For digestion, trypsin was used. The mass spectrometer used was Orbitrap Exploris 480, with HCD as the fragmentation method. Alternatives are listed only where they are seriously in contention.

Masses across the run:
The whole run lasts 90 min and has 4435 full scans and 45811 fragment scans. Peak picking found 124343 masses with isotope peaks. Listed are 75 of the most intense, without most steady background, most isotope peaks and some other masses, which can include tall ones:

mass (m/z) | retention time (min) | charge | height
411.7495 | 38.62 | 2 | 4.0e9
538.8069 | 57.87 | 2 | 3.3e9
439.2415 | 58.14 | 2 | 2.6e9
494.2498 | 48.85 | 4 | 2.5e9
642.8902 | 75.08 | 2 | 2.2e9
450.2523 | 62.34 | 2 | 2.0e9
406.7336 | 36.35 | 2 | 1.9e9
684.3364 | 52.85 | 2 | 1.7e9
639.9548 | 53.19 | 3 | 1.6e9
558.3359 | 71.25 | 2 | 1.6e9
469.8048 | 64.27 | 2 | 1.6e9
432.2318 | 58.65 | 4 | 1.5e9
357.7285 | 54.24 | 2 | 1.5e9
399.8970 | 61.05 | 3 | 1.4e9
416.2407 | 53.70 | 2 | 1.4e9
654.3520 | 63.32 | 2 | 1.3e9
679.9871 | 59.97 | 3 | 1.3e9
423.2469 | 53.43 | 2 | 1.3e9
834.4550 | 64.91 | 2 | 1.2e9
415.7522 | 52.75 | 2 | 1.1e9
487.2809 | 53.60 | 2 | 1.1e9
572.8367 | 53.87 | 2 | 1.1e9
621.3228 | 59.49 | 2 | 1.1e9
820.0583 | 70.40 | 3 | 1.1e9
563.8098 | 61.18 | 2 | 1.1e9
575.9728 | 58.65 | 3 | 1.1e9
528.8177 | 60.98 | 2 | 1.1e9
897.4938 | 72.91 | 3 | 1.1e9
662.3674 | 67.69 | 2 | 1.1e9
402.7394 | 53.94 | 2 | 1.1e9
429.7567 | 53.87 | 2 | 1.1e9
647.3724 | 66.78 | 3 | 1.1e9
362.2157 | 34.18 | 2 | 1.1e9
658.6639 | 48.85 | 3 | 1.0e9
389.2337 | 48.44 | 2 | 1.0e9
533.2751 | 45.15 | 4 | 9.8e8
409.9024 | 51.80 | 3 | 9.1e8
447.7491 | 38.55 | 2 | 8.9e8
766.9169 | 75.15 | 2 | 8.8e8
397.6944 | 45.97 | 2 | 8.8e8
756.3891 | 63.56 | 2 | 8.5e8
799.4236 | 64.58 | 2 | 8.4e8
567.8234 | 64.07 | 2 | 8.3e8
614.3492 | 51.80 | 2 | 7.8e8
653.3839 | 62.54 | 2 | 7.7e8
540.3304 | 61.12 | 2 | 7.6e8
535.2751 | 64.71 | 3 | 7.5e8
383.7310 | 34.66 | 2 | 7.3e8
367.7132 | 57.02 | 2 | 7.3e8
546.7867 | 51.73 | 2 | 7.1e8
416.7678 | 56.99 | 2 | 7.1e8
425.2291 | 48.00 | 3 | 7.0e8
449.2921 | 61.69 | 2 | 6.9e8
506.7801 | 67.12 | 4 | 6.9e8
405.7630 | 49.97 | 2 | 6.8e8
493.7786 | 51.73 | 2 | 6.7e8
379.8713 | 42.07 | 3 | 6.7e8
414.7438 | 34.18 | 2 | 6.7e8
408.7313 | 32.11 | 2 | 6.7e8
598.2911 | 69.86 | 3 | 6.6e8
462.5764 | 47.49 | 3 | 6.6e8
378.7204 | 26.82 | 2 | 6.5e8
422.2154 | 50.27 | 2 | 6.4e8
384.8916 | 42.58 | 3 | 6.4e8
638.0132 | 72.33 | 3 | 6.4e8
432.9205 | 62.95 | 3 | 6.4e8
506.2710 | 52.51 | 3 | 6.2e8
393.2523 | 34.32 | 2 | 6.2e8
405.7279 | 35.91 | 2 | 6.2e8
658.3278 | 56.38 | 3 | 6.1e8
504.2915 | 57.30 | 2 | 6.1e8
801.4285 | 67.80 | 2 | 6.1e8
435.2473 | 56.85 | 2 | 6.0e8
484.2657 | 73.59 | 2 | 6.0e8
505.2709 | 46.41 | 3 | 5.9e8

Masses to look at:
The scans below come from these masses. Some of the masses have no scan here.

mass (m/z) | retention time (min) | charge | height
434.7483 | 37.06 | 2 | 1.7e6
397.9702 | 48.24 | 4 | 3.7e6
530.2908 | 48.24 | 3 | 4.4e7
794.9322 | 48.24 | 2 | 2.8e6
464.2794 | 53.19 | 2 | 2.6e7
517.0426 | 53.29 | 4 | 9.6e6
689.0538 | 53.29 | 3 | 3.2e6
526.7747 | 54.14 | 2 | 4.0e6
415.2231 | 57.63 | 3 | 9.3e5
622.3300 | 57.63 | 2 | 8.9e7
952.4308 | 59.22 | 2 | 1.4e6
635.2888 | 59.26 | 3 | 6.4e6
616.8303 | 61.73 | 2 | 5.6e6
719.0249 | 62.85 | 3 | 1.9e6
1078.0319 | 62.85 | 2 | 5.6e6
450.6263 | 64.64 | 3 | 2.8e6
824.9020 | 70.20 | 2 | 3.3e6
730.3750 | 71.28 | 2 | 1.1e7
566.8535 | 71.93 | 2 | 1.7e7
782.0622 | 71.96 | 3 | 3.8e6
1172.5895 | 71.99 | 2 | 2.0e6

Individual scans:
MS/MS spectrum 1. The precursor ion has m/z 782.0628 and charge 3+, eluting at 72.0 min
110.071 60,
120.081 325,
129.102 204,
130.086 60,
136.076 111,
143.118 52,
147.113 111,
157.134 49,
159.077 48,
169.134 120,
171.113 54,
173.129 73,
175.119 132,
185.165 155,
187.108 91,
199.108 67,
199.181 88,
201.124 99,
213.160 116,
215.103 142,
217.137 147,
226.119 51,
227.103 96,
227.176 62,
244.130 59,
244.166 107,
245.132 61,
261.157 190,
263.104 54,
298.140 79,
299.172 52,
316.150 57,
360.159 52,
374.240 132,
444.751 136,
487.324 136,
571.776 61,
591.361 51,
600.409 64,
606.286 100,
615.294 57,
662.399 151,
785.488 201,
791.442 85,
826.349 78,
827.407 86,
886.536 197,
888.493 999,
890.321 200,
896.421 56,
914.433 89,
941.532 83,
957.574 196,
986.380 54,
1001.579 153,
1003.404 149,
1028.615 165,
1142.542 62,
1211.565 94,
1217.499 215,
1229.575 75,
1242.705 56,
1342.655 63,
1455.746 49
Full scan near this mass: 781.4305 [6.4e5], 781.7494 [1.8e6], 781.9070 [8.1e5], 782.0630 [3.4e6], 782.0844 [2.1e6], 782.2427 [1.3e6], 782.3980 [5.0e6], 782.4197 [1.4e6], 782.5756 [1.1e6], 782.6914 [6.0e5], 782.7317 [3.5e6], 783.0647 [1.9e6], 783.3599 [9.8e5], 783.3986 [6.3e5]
Hits: {"IMDANDDDLVDVAATGQILLNK": 0.99}
Fragment assignments: 1217.499: b11, 129.102: y1-H2O, 785.488: y7, 890.321: b8, 886.536: y8, 957.574: y9, 261.157: y2, 1028.615: y10, 1003.404: b9, 217.137: a2, 487.324: y4, 374.240: y3, 147.113: y1, 244.166: y4++, 600.409: y5, 245.132: b2, 130.086: y1-NH3, 244.130: y2-NH3, 1242.705: y12, 986.380: b9-NH3, 360.159: b3, 299.172: int GQI

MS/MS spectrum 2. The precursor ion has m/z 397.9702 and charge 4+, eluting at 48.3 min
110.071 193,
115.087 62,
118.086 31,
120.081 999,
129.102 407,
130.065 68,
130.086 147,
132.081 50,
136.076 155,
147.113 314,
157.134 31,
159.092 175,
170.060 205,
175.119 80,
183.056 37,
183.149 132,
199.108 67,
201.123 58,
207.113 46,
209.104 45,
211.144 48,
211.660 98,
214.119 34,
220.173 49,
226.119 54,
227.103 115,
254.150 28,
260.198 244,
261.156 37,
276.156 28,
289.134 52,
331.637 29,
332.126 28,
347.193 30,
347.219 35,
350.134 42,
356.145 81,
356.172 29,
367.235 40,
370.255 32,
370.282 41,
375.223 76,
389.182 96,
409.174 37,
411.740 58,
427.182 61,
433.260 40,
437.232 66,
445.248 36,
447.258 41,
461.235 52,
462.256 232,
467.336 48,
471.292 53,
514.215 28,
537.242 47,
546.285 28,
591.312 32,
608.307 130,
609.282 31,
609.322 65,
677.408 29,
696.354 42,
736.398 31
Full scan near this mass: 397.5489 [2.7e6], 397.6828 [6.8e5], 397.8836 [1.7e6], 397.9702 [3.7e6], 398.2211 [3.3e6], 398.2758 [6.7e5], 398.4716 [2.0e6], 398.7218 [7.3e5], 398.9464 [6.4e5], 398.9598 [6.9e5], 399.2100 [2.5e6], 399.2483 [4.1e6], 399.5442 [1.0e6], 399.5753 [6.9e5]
Hits: {"KKPIPEEASFSDLK": 0.99}
Fragment assignments: 120.081: imm. F, 129.102: b2++, 147.113: y1, 260.198: y2, 462.256: y4, 130.086: y1-NH3, 183.149: int PI-CO, 227.103: int PE, 356.145: int PEE, 375.223: y3, 199.108: int PE-CO, 609.322: y5, 427.182: int PEEA, 411.740: b7++, 211.144: int PI, 467.336: b4, 696.354: y6, 350.134: int FSD, 447.258: b8++, 347.219: b6++, 591.312: y5-H2O, 332.126: int FSD-H2O, 514.215: int PEEAS

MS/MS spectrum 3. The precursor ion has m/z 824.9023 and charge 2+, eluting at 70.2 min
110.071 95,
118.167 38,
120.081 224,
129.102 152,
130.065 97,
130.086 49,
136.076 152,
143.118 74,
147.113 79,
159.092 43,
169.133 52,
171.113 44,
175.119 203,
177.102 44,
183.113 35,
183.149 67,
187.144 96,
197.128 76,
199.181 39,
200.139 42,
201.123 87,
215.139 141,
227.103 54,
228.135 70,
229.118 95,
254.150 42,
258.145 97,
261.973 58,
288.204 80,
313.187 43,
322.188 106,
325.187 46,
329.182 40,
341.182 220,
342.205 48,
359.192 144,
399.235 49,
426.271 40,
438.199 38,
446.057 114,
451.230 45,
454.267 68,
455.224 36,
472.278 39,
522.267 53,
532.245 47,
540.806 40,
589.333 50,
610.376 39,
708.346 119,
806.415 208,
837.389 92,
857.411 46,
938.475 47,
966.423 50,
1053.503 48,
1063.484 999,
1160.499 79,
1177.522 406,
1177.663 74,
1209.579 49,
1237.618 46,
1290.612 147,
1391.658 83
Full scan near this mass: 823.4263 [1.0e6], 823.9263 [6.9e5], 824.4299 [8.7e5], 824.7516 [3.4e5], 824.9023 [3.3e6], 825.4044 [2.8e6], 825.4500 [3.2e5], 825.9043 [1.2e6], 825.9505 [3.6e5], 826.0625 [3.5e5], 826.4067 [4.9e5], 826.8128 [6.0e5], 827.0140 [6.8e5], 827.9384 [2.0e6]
Hits: {"SGITLNPEEWAEFR": 0.99}
Fragment assignments: 1063.484: y8, 1177.522: y9, 120.081: imm. F, 341.182: b4-H2O, 175.119: y1, 1290.612: y10, 359.192: b4, 215.139: int IT, 708.346: y5, 322.188: y2, 258.145: b3, 187.144: int IT-CO, 837.389: y6, 1391.658: y11, 1160.499: y9-NH3, 197.128: int IT-H2O, 143.118: int GI-CO, 228.135: int LN, 454.267: b5-H2O, 227.103: int PE, 522.267: y4, 966.423: y7, 532.245: y8++, 325.187: int LNP, 451.230: y3, 171.113: int GI, 159.092: imm. W, 200.139: int LN-CO, 329.182: int TLN, 472.278: b5

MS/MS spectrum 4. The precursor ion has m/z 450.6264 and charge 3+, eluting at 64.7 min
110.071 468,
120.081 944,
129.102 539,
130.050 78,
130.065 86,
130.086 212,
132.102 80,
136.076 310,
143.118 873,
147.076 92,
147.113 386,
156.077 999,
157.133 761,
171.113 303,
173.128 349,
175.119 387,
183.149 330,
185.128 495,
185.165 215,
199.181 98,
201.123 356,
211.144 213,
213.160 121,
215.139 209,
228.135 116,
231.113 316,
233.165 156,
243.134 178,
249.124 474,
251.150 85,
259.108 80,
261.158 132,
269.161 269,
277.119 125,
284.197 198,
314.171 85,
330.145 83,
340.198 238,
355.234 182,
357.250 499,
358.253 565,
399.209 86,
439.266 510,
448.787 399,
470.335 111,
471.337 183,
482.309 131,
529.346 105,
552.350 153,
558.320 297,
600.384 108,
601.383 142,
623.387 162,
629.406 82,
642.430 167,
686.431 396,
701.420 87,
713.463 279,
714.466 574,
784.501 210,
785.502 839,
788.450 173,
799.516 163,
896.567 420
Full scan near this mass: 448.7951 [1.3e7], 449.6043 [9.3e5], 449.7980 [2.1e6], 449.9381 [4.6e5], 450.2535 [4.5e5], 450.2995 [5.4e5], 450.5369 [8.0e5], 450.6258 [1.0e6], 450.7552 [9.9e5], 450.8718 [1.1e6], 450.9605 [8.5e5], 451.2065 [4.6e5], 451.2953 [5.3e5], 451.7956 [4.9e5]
Hits: {"GLGIIPLGGLGVRK": 0.99}
Fragment assignments: 143.118: a2, 129.102: y1-H2O, 896.567: y9, 448.787: y9++, 686.431: y7, 147.113: y1, 171.113: b2, 130.086: y1-NH3, 799.516: y8, 228.135: b3, 629.406: y6

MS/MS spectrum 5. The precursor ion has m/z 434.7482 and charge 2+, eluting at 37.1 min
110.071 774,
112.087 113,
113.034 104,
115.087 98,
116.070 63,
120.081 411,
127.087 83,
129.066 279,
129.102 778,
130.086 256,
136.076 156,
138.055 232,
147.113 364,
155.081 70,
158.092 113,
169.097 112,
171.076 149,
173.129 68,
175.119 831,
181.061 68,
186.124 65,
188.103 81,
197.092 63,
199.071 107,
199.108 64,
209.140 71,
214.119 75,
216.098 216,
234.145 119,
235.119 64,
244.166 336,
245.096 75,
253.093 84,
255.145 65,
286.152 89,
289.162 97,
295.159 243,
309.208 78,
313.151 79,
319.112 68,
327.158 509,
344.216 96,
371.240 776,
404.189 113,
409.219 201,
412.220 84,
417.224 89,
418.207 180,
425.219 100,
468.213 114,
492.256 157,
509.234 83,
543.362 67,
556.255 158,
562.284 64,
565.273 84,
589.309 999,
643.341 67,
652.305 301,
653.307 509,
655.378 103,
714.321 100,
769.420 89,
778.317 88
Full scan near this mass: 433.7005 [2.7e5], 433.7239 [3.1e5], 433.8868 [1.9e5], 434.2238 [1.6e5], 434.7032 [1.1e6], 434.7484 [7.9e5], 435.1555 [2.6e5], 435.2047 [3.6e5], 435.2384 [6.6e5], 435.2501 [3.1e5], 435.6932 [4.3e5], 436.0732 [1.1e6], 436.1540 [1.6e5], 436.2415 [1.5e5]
Hits: {"VNSGPAVPK": 0.55}
Fragment assignments: 129.102: y1-H2O, 147.113: y1, 244.166: y2, 130.086: y1-NH3, 655.378: y7, 769.420: y8, 509.234: b6-NH3, 214.119: b2, 186.124: a2, 197.092: b2-NH3

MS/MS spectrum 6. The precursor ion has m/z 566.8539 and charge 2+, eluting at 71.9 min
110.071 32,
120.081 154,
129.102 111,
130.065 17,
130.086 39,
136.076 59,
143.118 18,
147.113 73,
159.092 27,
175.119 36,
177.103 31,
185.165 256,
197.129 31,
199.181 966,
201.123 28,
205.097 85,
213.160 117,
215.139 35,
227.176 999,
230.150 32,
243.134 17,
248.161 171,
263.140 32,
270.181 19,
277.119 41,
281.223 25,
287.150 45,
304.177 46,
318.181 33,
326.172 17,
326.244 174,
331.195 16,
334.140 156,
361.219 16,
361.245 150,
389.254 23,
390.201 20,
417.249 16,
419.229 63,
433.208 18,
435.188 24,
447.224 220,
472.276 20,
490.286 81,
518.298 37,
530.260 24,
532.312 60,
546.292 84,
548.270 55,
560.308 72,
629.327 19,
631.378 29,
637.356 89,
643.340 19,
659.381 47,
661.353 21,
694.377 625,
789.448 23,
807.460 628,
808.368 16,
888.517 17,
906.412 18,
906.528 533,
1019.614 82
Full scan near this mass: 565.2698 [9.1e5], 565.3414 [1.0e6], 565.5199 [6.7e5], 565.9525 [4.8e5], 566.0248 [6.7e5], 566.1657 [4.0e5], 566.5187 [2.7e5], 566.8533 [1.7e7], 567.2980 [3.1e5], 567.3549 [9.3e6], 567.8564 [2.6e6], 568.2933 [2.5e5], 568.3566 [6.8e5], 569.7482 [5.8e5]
Hits: {"LLVLGFEITK": 0.99}
Fragment assignments: 227.176: b2, 199.181: a2, 807.460: y7, 694.377: y6, 906.528: y8, 185.165: int LV-CO, 447.224: int LGFE, 326.244: b3, 248.161: y2, 334.140: int GFE, 120.081: imm. F, 361.245: y3, 213.160: int LV, 129.102: y1-H2O, 637.356: y5, 205.097: int GF, 1019.614: y9, 490.286: y4, 147.113: y1, 277.119: int FE, 130.086: y1-NH3, 215.139: int IT, 318.181: int LGF, 230.150: y2-H2O, 197.129: int IT-H2O, 177.103: int GF-CO, 789.448: y7-H2O, 472.276: y4-H2O, 390.201: int FEI, 270.181: int VLG, 888.517: y8-H2O, 243.134: int EI, 417.249: int VLGF

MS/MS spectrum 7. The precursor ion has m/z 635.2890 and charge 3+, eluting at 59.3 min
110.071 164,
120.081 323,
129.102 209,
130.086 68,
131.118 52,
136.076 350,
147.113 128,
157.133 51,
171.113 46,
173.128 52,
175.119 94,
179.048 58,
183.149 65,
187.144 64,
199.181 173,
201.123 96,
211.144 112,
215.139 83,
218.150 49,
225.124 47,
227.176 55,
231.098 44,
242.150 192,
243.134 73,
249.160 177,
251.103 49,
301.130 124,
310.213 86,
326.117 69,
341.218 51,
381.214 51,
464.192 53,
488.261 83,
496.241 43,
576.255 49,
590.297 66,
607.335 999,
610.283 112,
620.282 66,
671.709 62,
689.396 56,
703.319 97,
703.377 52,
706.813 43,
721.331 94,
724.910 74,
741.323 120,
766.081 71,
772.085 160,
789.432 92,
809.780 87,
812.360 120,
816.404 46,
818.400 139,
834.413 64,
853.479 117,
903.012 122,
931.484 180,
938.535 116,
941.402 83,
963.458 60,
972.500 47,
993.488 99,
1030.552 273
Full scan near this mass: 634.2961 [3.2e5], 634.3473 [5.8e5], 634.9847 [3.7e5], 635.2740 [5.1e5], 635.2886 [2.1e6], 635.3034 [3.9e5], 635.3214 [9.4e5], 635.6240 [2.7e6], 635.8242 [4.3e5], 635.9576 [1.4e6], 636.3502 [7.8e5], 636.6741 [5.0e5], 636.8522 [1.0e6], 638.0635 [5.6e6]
Hits: {"YHYGVTLEEAMNDYAK": 0.99}
Fragment assignments: 136.076: imm. Y, 129.102: y1-H2O, 110.071: imm. H, 147.113: y1, 301.130: b2, 812.360: y7, 741.323: y6, 610.283: y5, 703.319: b6-H2O, 201.123: y2-NH3, 721.331: b6, 941.402: y8, 130.086: y1-NH3, 620.282: b5, 834.413: b7, 963.458: b8, 464.192: b3, 381.214: y3, 218.150: y2, 816.404: b7-H2O, 496.241: y4

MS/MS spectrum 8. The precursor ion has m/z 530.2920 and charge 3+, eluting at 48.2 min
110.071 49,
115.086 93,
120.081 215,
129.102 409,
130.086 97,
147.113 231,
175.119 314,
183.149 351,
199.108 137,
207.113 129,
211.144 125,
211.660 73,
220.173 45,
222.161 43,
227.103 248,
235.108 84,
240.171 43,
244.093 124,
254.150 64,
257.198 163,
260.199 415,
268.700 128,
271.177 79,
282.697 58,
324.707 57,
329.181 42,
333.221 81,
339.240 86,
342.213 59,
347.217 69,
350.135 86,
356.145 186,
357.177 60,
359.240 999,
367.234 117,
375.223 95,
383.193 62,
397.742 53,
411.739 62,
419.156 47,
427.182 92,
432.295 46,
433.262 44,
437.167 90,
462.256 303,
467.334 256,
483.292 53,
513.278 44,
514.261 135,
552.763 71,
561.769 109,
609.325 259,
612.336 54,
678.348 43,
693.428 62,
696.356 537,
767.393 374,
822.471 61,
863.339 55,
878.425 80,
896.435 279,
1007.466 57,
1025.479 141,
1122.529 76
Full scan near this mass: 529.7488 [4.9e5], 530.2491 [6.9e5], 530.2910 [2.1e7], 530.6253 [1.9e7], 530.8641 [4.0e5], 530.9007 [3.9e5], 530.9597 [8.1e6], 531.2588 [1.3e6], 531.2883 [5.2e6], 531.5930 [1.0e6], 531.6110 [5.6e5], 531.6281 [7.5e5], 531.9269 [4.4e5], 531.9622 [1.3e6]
The same neutral mass as scan 2, in a different charge state and at about the same time. Shared peaks include that scan's b6++, b7++, y1, y2, y3, y4, y5 and y6.
Hits: {"KKPIPEEASFSDLK": 0.99}
Fragment assignments: 696.356: y6, 260.199: y2, 129.102: b2++, 767.393: y7, 183.149: int PI-CO, 462.256: y4, 896.435: y8, 609.325: y5, 467.334: b4, 227.103: int PE, 147.113: y1, 120.081: imm. F, 356.145: int PEE, 257.198: b2, 1025.479: y9, 199.108: int PE-CO, 207.113: int SF-CO, 211.144: int PI, 561.769: y10++, 130.086: y1-NH3, 375.223: y3, 427.182: int PEEA, 437.167: int SFSD, 339.240: int KPI, 350.135: int FSD, 235.108: int SF, 878.425: y8-H2O, 1122.529: y10, 552.763: y10-H2O++, 347.217: b6++, 411.739: b7++, 693.428: b6, 822.471: b7, 282.697: b5++, 1007.466: y9-H2O, 240.171: b2-NH3, 678.348: y6-H2O

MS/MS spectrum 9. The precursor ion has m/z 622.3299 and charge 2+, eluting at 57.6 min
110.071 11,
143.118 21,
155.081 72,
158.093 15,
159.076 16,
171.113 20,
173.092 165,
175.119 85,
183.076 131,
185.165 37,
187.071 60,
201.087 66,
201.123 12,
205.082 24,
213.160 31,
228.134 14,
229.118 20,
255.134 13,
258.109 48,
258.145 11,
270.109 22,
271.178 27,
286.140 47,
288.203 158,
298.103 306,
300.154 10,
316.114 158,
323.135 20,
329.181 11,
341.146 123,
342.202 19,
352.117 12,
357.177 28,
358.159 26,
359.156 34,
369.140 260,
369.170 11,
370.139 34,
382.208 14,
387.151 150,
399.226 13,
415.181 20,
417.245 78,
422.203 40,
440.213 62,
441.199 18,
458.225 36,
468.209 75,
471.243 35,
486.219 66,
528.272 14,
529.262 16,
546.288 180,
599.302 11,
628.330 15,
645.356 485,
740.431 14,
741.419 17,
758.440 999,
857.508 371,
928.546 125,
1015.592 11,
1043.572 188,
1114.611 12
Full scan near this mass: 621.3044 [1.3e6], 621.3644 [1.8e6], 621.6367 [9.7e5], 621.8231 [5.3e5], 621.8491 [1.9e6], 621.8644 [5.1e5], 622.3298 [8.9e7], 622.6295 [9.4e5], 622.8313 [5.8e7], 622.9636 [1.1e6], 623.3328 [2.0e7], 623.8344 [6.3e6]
Hits: {"EADAVIVEEIR": 0.99}
Fragment assignments: 758.440: y6, 645.356: y5, 857.508: y7, 298.103: b3-H2O, 369.140: b4-H2O, 1043.572: y9, 546.288: y4, 173.092: a2, 288.203: y2, 316.114: b3, 387.151: b4, 183.076: b2-H2O, 928.546: y8, 175.119: y1, 417.245: y3, 468.209: b5-H2O, 201.087: b2, 486.219: b5, 187.071: int AD, 258.109: int ADA, 286.140: int DAV, 185.165: int VI-CO, 458.225: a5, 471.243: int IVEE, 359.156: a4, 213.160: int VI, 357.177: int ADAV, 271.178: y2-NH3, 358.159: int VEE, 143.118: int AV-CO, 229.118: int VE, 171.113: int AV, 342.202: int IVE, 741.419: y6-NH3, 159.076: int AD-CO, 529.262: y4-NH3, 628.330: y5-NH3, 158.093: y1-NH3, 528.272: y4-H2O, 740.431: y6-H2O, 399.226: int DAVI, 201.123: int VE-CO, 1114.611: y10, 599.302: b6

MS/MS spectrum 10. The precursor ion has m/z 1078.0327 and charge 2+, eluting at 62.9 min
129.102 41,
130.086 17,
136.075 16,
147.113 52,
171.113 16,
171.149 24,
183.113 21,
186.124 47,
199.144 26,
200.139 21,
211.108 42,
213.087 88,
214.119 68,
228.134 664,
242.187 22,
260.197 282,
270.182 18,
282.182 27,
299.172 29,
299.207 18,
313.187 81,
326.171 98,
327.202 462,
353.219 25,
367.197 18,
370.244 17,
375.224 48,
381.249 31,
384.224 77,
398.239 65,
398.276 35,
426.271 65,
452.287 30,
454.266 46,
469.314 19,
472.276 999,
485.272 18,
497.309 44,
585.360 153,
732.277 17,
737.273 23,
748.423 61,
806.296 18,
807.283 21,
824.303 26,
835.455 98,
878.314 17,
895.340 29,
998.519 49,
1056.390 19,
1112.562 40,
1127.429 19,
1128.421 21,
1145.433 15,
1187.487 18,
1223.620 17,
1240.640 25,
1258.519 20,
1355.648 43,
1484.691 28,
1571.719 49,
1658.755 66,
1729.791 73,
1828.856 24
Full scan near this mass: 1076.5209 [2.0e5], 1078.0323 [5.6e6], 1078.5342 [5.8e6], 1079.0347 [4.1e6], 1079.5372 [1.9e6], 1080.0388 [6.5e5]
Hits: {"INVVASSEDQNYSYIPDLK": 0.99}
Fragment assignments: 472.276: y4, 228.134: b2, 327.202: b3, 260.197: y2, 585.360: y5, 835.455: y7, 326.171: int IPD, 213.087: int PD, 313.187: int NVV, 384.224: int NVVA, 1729.791: y15, 214.119: int NV, 1658.755: y14, 426.271: b4, 748.423: y6, 147.113: y1, 1571.719: y13, 998.519: y8, 375.224: y3, 186.124: int NV-CO, 454.266: y4-H2O, 497.309: b5, 1355.648: y11, 211.108: b2-NH3, 129.102: y1-H2O, 1112.562: y9, 398.276: a4, 1484.691: y12, 199.144: int VV, 171.149: int VV-CO, 1828.856: y16, 242.187: y2-H2O, 200.139: a2, 469.314: a5, 299.207: a3, 270.182: int VVA, 130.086: y1-NH3, 171.113: int VA, 136.075: imm. Y

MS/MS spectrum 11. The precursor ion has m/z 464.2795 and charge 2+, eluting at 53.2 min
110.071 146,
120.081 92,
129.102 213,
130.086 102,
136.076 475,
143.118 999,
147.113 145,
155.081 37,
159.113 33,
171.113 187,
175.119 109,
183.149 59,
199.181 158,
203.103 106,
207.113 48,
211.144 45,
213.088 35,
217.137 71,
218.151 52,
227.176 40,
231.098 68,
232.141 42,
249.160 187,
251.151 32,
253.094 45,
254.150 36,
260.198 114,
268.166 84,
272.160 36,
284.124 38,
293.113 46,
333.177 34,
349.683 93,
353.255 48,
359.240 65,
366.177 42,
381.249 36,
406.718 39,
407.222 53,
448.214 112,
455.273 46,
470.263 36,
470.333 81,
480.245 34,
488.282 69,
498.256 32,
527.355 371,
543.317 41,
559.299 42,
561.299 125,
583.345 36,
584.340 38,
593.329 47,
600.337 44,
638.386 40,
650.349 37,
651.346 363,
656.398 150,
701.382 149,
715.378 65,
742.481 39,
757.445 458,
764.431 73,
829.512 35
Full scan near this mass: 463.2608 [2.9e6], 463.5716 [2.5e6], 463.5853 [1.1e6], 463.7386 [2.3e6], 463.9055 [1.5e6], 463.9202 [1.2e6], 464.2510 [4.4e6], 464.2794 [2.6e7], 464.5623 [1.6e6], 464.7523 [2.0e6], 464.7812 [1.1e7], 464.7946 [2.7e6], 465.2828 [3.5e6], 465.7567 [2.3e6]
Hits: {"LLTGPLDAK": 0.90}
Fragment assignments: 129.102: y1-H2O, 199.181: a2, 701.382: y7, 147.113: y1, 130.086: y1-NH3, 218.151: y2, 455.273: precursor-H2O++, 600.337: y6, 543.317: y5, 227.176: b2, 272.160: y5++, 333.177: y3

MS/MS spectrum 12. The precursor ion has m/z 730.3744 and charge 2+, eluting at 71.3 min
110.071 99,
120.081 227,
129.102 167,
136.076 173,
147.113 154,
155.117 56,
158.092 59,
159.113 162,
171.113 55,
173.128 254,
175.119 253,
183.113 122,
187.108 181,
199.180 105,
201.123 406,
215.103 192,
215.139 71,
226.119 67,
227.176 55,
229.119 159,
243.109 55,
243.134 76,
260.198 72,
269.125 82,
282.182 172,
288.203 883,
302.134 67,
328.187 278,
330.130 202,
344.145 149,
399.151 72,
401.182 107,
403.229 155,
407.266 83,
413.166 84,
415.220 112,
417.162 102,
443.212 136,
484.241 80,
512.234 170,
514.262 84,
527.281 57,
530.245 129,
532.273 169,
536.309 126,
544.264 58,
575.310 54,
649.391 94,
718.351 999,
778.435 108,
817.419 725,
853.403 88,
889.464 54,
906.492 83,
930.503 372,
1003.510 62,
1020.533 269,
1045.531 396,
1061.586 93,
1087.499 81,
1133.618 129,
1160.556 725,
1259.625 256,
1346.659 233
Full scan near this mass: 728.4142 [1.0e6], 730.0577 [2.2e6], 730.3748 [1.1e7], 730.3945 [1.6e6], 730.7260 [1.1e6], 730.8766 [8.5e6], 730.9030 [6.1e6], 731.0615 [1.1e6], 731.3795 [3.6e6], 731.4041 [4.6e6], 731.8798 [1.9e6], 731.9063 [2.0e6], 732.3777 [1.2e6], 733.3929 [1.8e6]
Hits: {"LSVDDLVWEDIR": 0.99}
Fragment assignments: 718.351: y5, 288.203: y2, 1160.556: y9, 817.419: y6, 201.123: b2, 1045.531: y8, 930.503: y7, 1259.625: y10, 173.128: a2, 175.119: y1, 1346.659: y11, 330.130: int VDD, 187.108: int SV, 282.182: b3-H2O, 512.234: b5-H2O, 532.273: y4, 159.113: int SV-CO, 229.119: int DL, 403.229: y3, 344.145: int DDL, 443.212: int VDDL, 530.245: b5, 183.113: b2-H2O, 415.220: b4, 417.162: int SVDD, 514.262: y4-H2O, 302.134: int SVD, 158.092: y1-NH3
Looks chimeric with: VDLLNQEIEFLK, 2+, precursor 730.90. Ions: 147.113: y1, 215.103: b2, 260.198: y2, 328.187: b3, 407.266: y3, 536.309: y4, 649.391: y5, 778.435: y6, 906.492: y7, 1020.533: y8, 1133.618: y9

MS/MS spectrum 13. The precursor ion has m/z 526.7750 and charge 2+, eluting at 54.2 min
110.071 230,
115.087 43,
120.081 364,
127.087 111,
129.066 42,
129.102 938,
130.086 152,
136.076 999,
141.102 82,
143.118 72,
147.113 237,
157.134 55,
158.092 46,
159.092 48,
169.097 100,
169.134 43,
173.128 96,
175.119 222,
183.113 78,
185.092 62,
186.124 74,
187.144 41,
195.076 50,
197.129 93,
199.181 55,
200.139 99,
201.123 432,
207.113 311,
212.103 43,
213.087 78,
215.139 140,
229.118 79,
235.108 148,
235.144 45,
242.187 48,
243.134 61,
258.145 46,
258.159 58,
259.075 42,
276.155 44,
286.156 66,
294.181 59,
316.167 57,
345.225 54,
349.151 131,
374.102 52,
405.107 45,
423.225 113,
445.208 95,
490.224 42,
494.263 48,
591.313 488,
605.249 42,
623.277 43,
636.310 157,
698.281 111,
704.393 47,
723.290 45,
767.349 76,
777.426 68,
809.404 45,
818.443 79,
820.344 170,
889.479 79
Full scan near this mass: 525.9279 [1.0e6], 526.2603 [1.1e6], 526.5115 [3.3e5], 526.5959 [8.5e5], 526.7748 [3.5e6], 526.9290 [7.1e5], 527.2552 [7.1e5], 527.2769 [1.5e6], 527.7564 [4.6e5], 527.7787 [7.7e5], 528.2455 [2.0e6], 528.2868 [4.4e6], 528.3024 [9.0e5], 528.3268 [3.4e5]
Hits: {"YANIPAFEK": 0.99}
Fragment assignments: 136.076: imm. Y, 129.102: y1-H2O, 591.313: y5, 120.081: imm. F, 207.113: a2, 147.113: y1, 130.086: y1-NH3, 235.108: b2, 349.151: b3, 423.225: y3, 169.097: int PA, 445.208: b4-NH3, 141.102: int PA-CO, 818.443: y7, 889.479: y8, 316.167: int PAF, 494.263: y4, 704.393: y6, 258.145: y2-H2O, 276.155: y2

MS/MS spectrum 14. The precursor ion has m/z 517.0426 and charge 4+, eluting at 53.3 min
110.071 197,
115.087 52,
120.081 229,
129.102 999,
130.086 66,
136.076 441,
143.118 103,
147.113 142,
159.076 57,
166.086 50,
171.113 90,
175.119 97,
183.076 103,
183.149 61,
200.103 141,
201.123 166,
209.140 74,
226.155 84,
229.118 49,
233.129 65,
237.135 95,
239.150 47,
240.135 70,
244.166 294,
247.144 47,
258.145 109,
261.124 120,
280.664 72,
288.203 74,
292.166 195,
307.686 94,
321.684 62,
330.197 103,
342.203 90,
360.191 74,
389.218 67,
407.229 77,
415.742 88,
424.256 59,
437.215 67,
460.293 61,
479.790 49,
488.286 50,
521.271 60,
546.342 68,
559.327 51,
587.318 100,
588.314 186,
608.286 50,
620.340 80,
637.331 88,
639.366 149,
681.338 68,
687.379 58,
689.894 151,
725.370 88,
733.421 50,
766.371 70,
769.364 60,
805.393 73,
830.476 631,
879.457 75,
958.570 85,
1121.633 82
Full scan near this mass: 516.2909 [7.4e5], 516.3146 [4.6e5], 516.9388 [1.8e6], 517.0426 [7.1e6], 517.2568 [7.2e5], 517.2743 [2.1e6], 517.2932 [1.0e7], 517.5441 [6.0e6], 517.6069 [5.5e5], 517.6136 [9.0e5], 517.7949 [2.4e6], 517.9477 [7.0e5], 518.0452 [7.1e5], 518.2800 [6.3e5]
Hits: {"AQKPYVTGVYKPLVNYPK": 0.99}
Fragment assignments: 129.102: y1-H2O, 830.476: y7, 136.076: imm. Y, 244.166: y2, 588.314: b5, 689.894: y12++, 639.366: y11++, 147.113: y1, 200.103: b2, 258.145: int VTG, 183.076: b2-NH3, 587.318: int PLVNY, 415.742: y7++, 958.570: y8, 226.155: y2-H2O, 1121.633: y9, 620.340: y5, 407.229: y3, 360.191: int PYV, 240.135: int VTG-H2O, 389.218: y3-H2O, 130.086: y1-NH3, 521.271: y4, 424.256: int PLVN, 687.379: b6, 488.286: int KPYV, 733.421: y6, 479.790: y8++

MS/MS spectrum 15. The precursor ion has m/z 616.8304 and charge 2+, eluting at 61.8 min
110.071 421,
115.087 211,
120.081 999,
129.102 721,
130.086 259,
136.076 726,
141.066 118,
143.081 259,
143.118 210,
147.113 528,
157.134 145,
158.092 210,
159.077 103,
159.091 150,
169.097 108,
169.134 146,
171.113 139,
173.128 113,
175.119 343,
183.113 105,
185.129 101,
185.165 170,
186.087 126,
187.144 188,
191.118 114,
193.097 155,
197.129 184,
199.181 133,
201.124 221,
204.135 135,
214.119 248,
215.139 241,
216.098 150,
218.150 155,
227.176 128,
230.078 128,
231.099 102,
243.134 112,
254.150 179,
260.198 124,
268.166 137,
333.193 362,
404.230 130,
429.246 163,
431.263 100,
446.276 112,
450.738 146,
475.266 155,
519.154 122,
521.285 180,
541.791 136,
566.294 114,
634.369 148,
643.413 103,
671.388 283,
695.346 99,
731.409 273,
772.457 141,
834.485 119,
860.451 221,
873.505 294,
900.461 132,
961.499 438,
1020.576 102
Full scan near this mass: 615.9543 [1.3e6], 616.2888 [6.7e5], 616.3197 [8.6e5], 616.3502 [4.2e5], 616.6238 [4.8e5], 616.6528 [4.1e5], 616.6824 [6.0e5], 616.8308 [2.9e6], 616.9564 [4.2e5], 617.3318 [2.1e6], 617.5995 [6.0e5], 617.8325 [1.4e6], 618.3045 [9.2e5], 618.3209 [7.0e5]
Hits: {"GTITEGDLLWK": 0.99}
Fragment assignments: 129.102: y1-H2O, 147.113: y1, 961.499: y8, 333.193: y2, 731.409: y6, 130.086: y1-NH3, 860.451: y7, 254.150: b3-H2O, 429.246: y3-NH3, 159.091: imm. W, 900.461: b9, 141.066: b2-H2O, 446.276: y3, 159.077: b2

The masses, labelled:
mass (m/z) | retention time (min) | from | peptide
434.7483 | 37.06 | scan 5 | VNSGPAVPK (uncertain)
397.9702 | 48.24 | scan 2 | KKPIPEEASFSDLK
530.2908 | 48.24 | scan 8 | KKPIPEEASFSDLK
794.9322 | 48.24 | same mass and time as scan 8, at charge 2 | KKPIPEEASFSDLK
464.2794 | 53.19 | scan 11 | LLTGPLDAK
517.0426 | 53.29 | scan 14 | AQKPYVTGVYKPLVNYPK
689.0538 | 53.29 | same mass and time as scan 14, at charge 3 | AQKPYVTGVYKPLVNYPK
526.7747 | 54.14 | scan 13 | YANIPAFEK
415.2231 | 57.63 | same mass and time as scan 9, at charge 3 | EADAVIVEEIR
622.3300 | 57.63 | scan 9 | EADAVIVEEIR
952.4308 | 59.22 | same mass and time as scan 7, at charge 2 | YHYGVTLEEAMNDYAK
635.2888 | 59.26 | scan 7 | YHYGVTLEEAMNDYAK
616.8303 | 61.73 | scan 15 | GTITEGDLLWK
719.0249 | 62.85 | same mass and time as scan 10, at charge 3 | INVVASSEDQNYSYIPDLK
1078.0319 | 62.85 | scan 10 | INVVASSEDQNYSYIPDLK
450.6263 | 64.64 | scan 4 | GLGIIPLGGLGVRK
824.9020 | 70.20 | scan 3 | SGITLNPEEWAEFR
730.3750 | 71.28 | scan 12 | LSVDDLVWEDIR
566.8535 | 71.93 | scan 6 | LLVLGFEITK
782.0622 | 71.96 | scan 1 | IMDANDDDLVDVAATGQILLNK
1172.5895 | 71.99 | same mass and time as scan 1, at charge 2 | IMDANDDDLVDVAATGQILLNK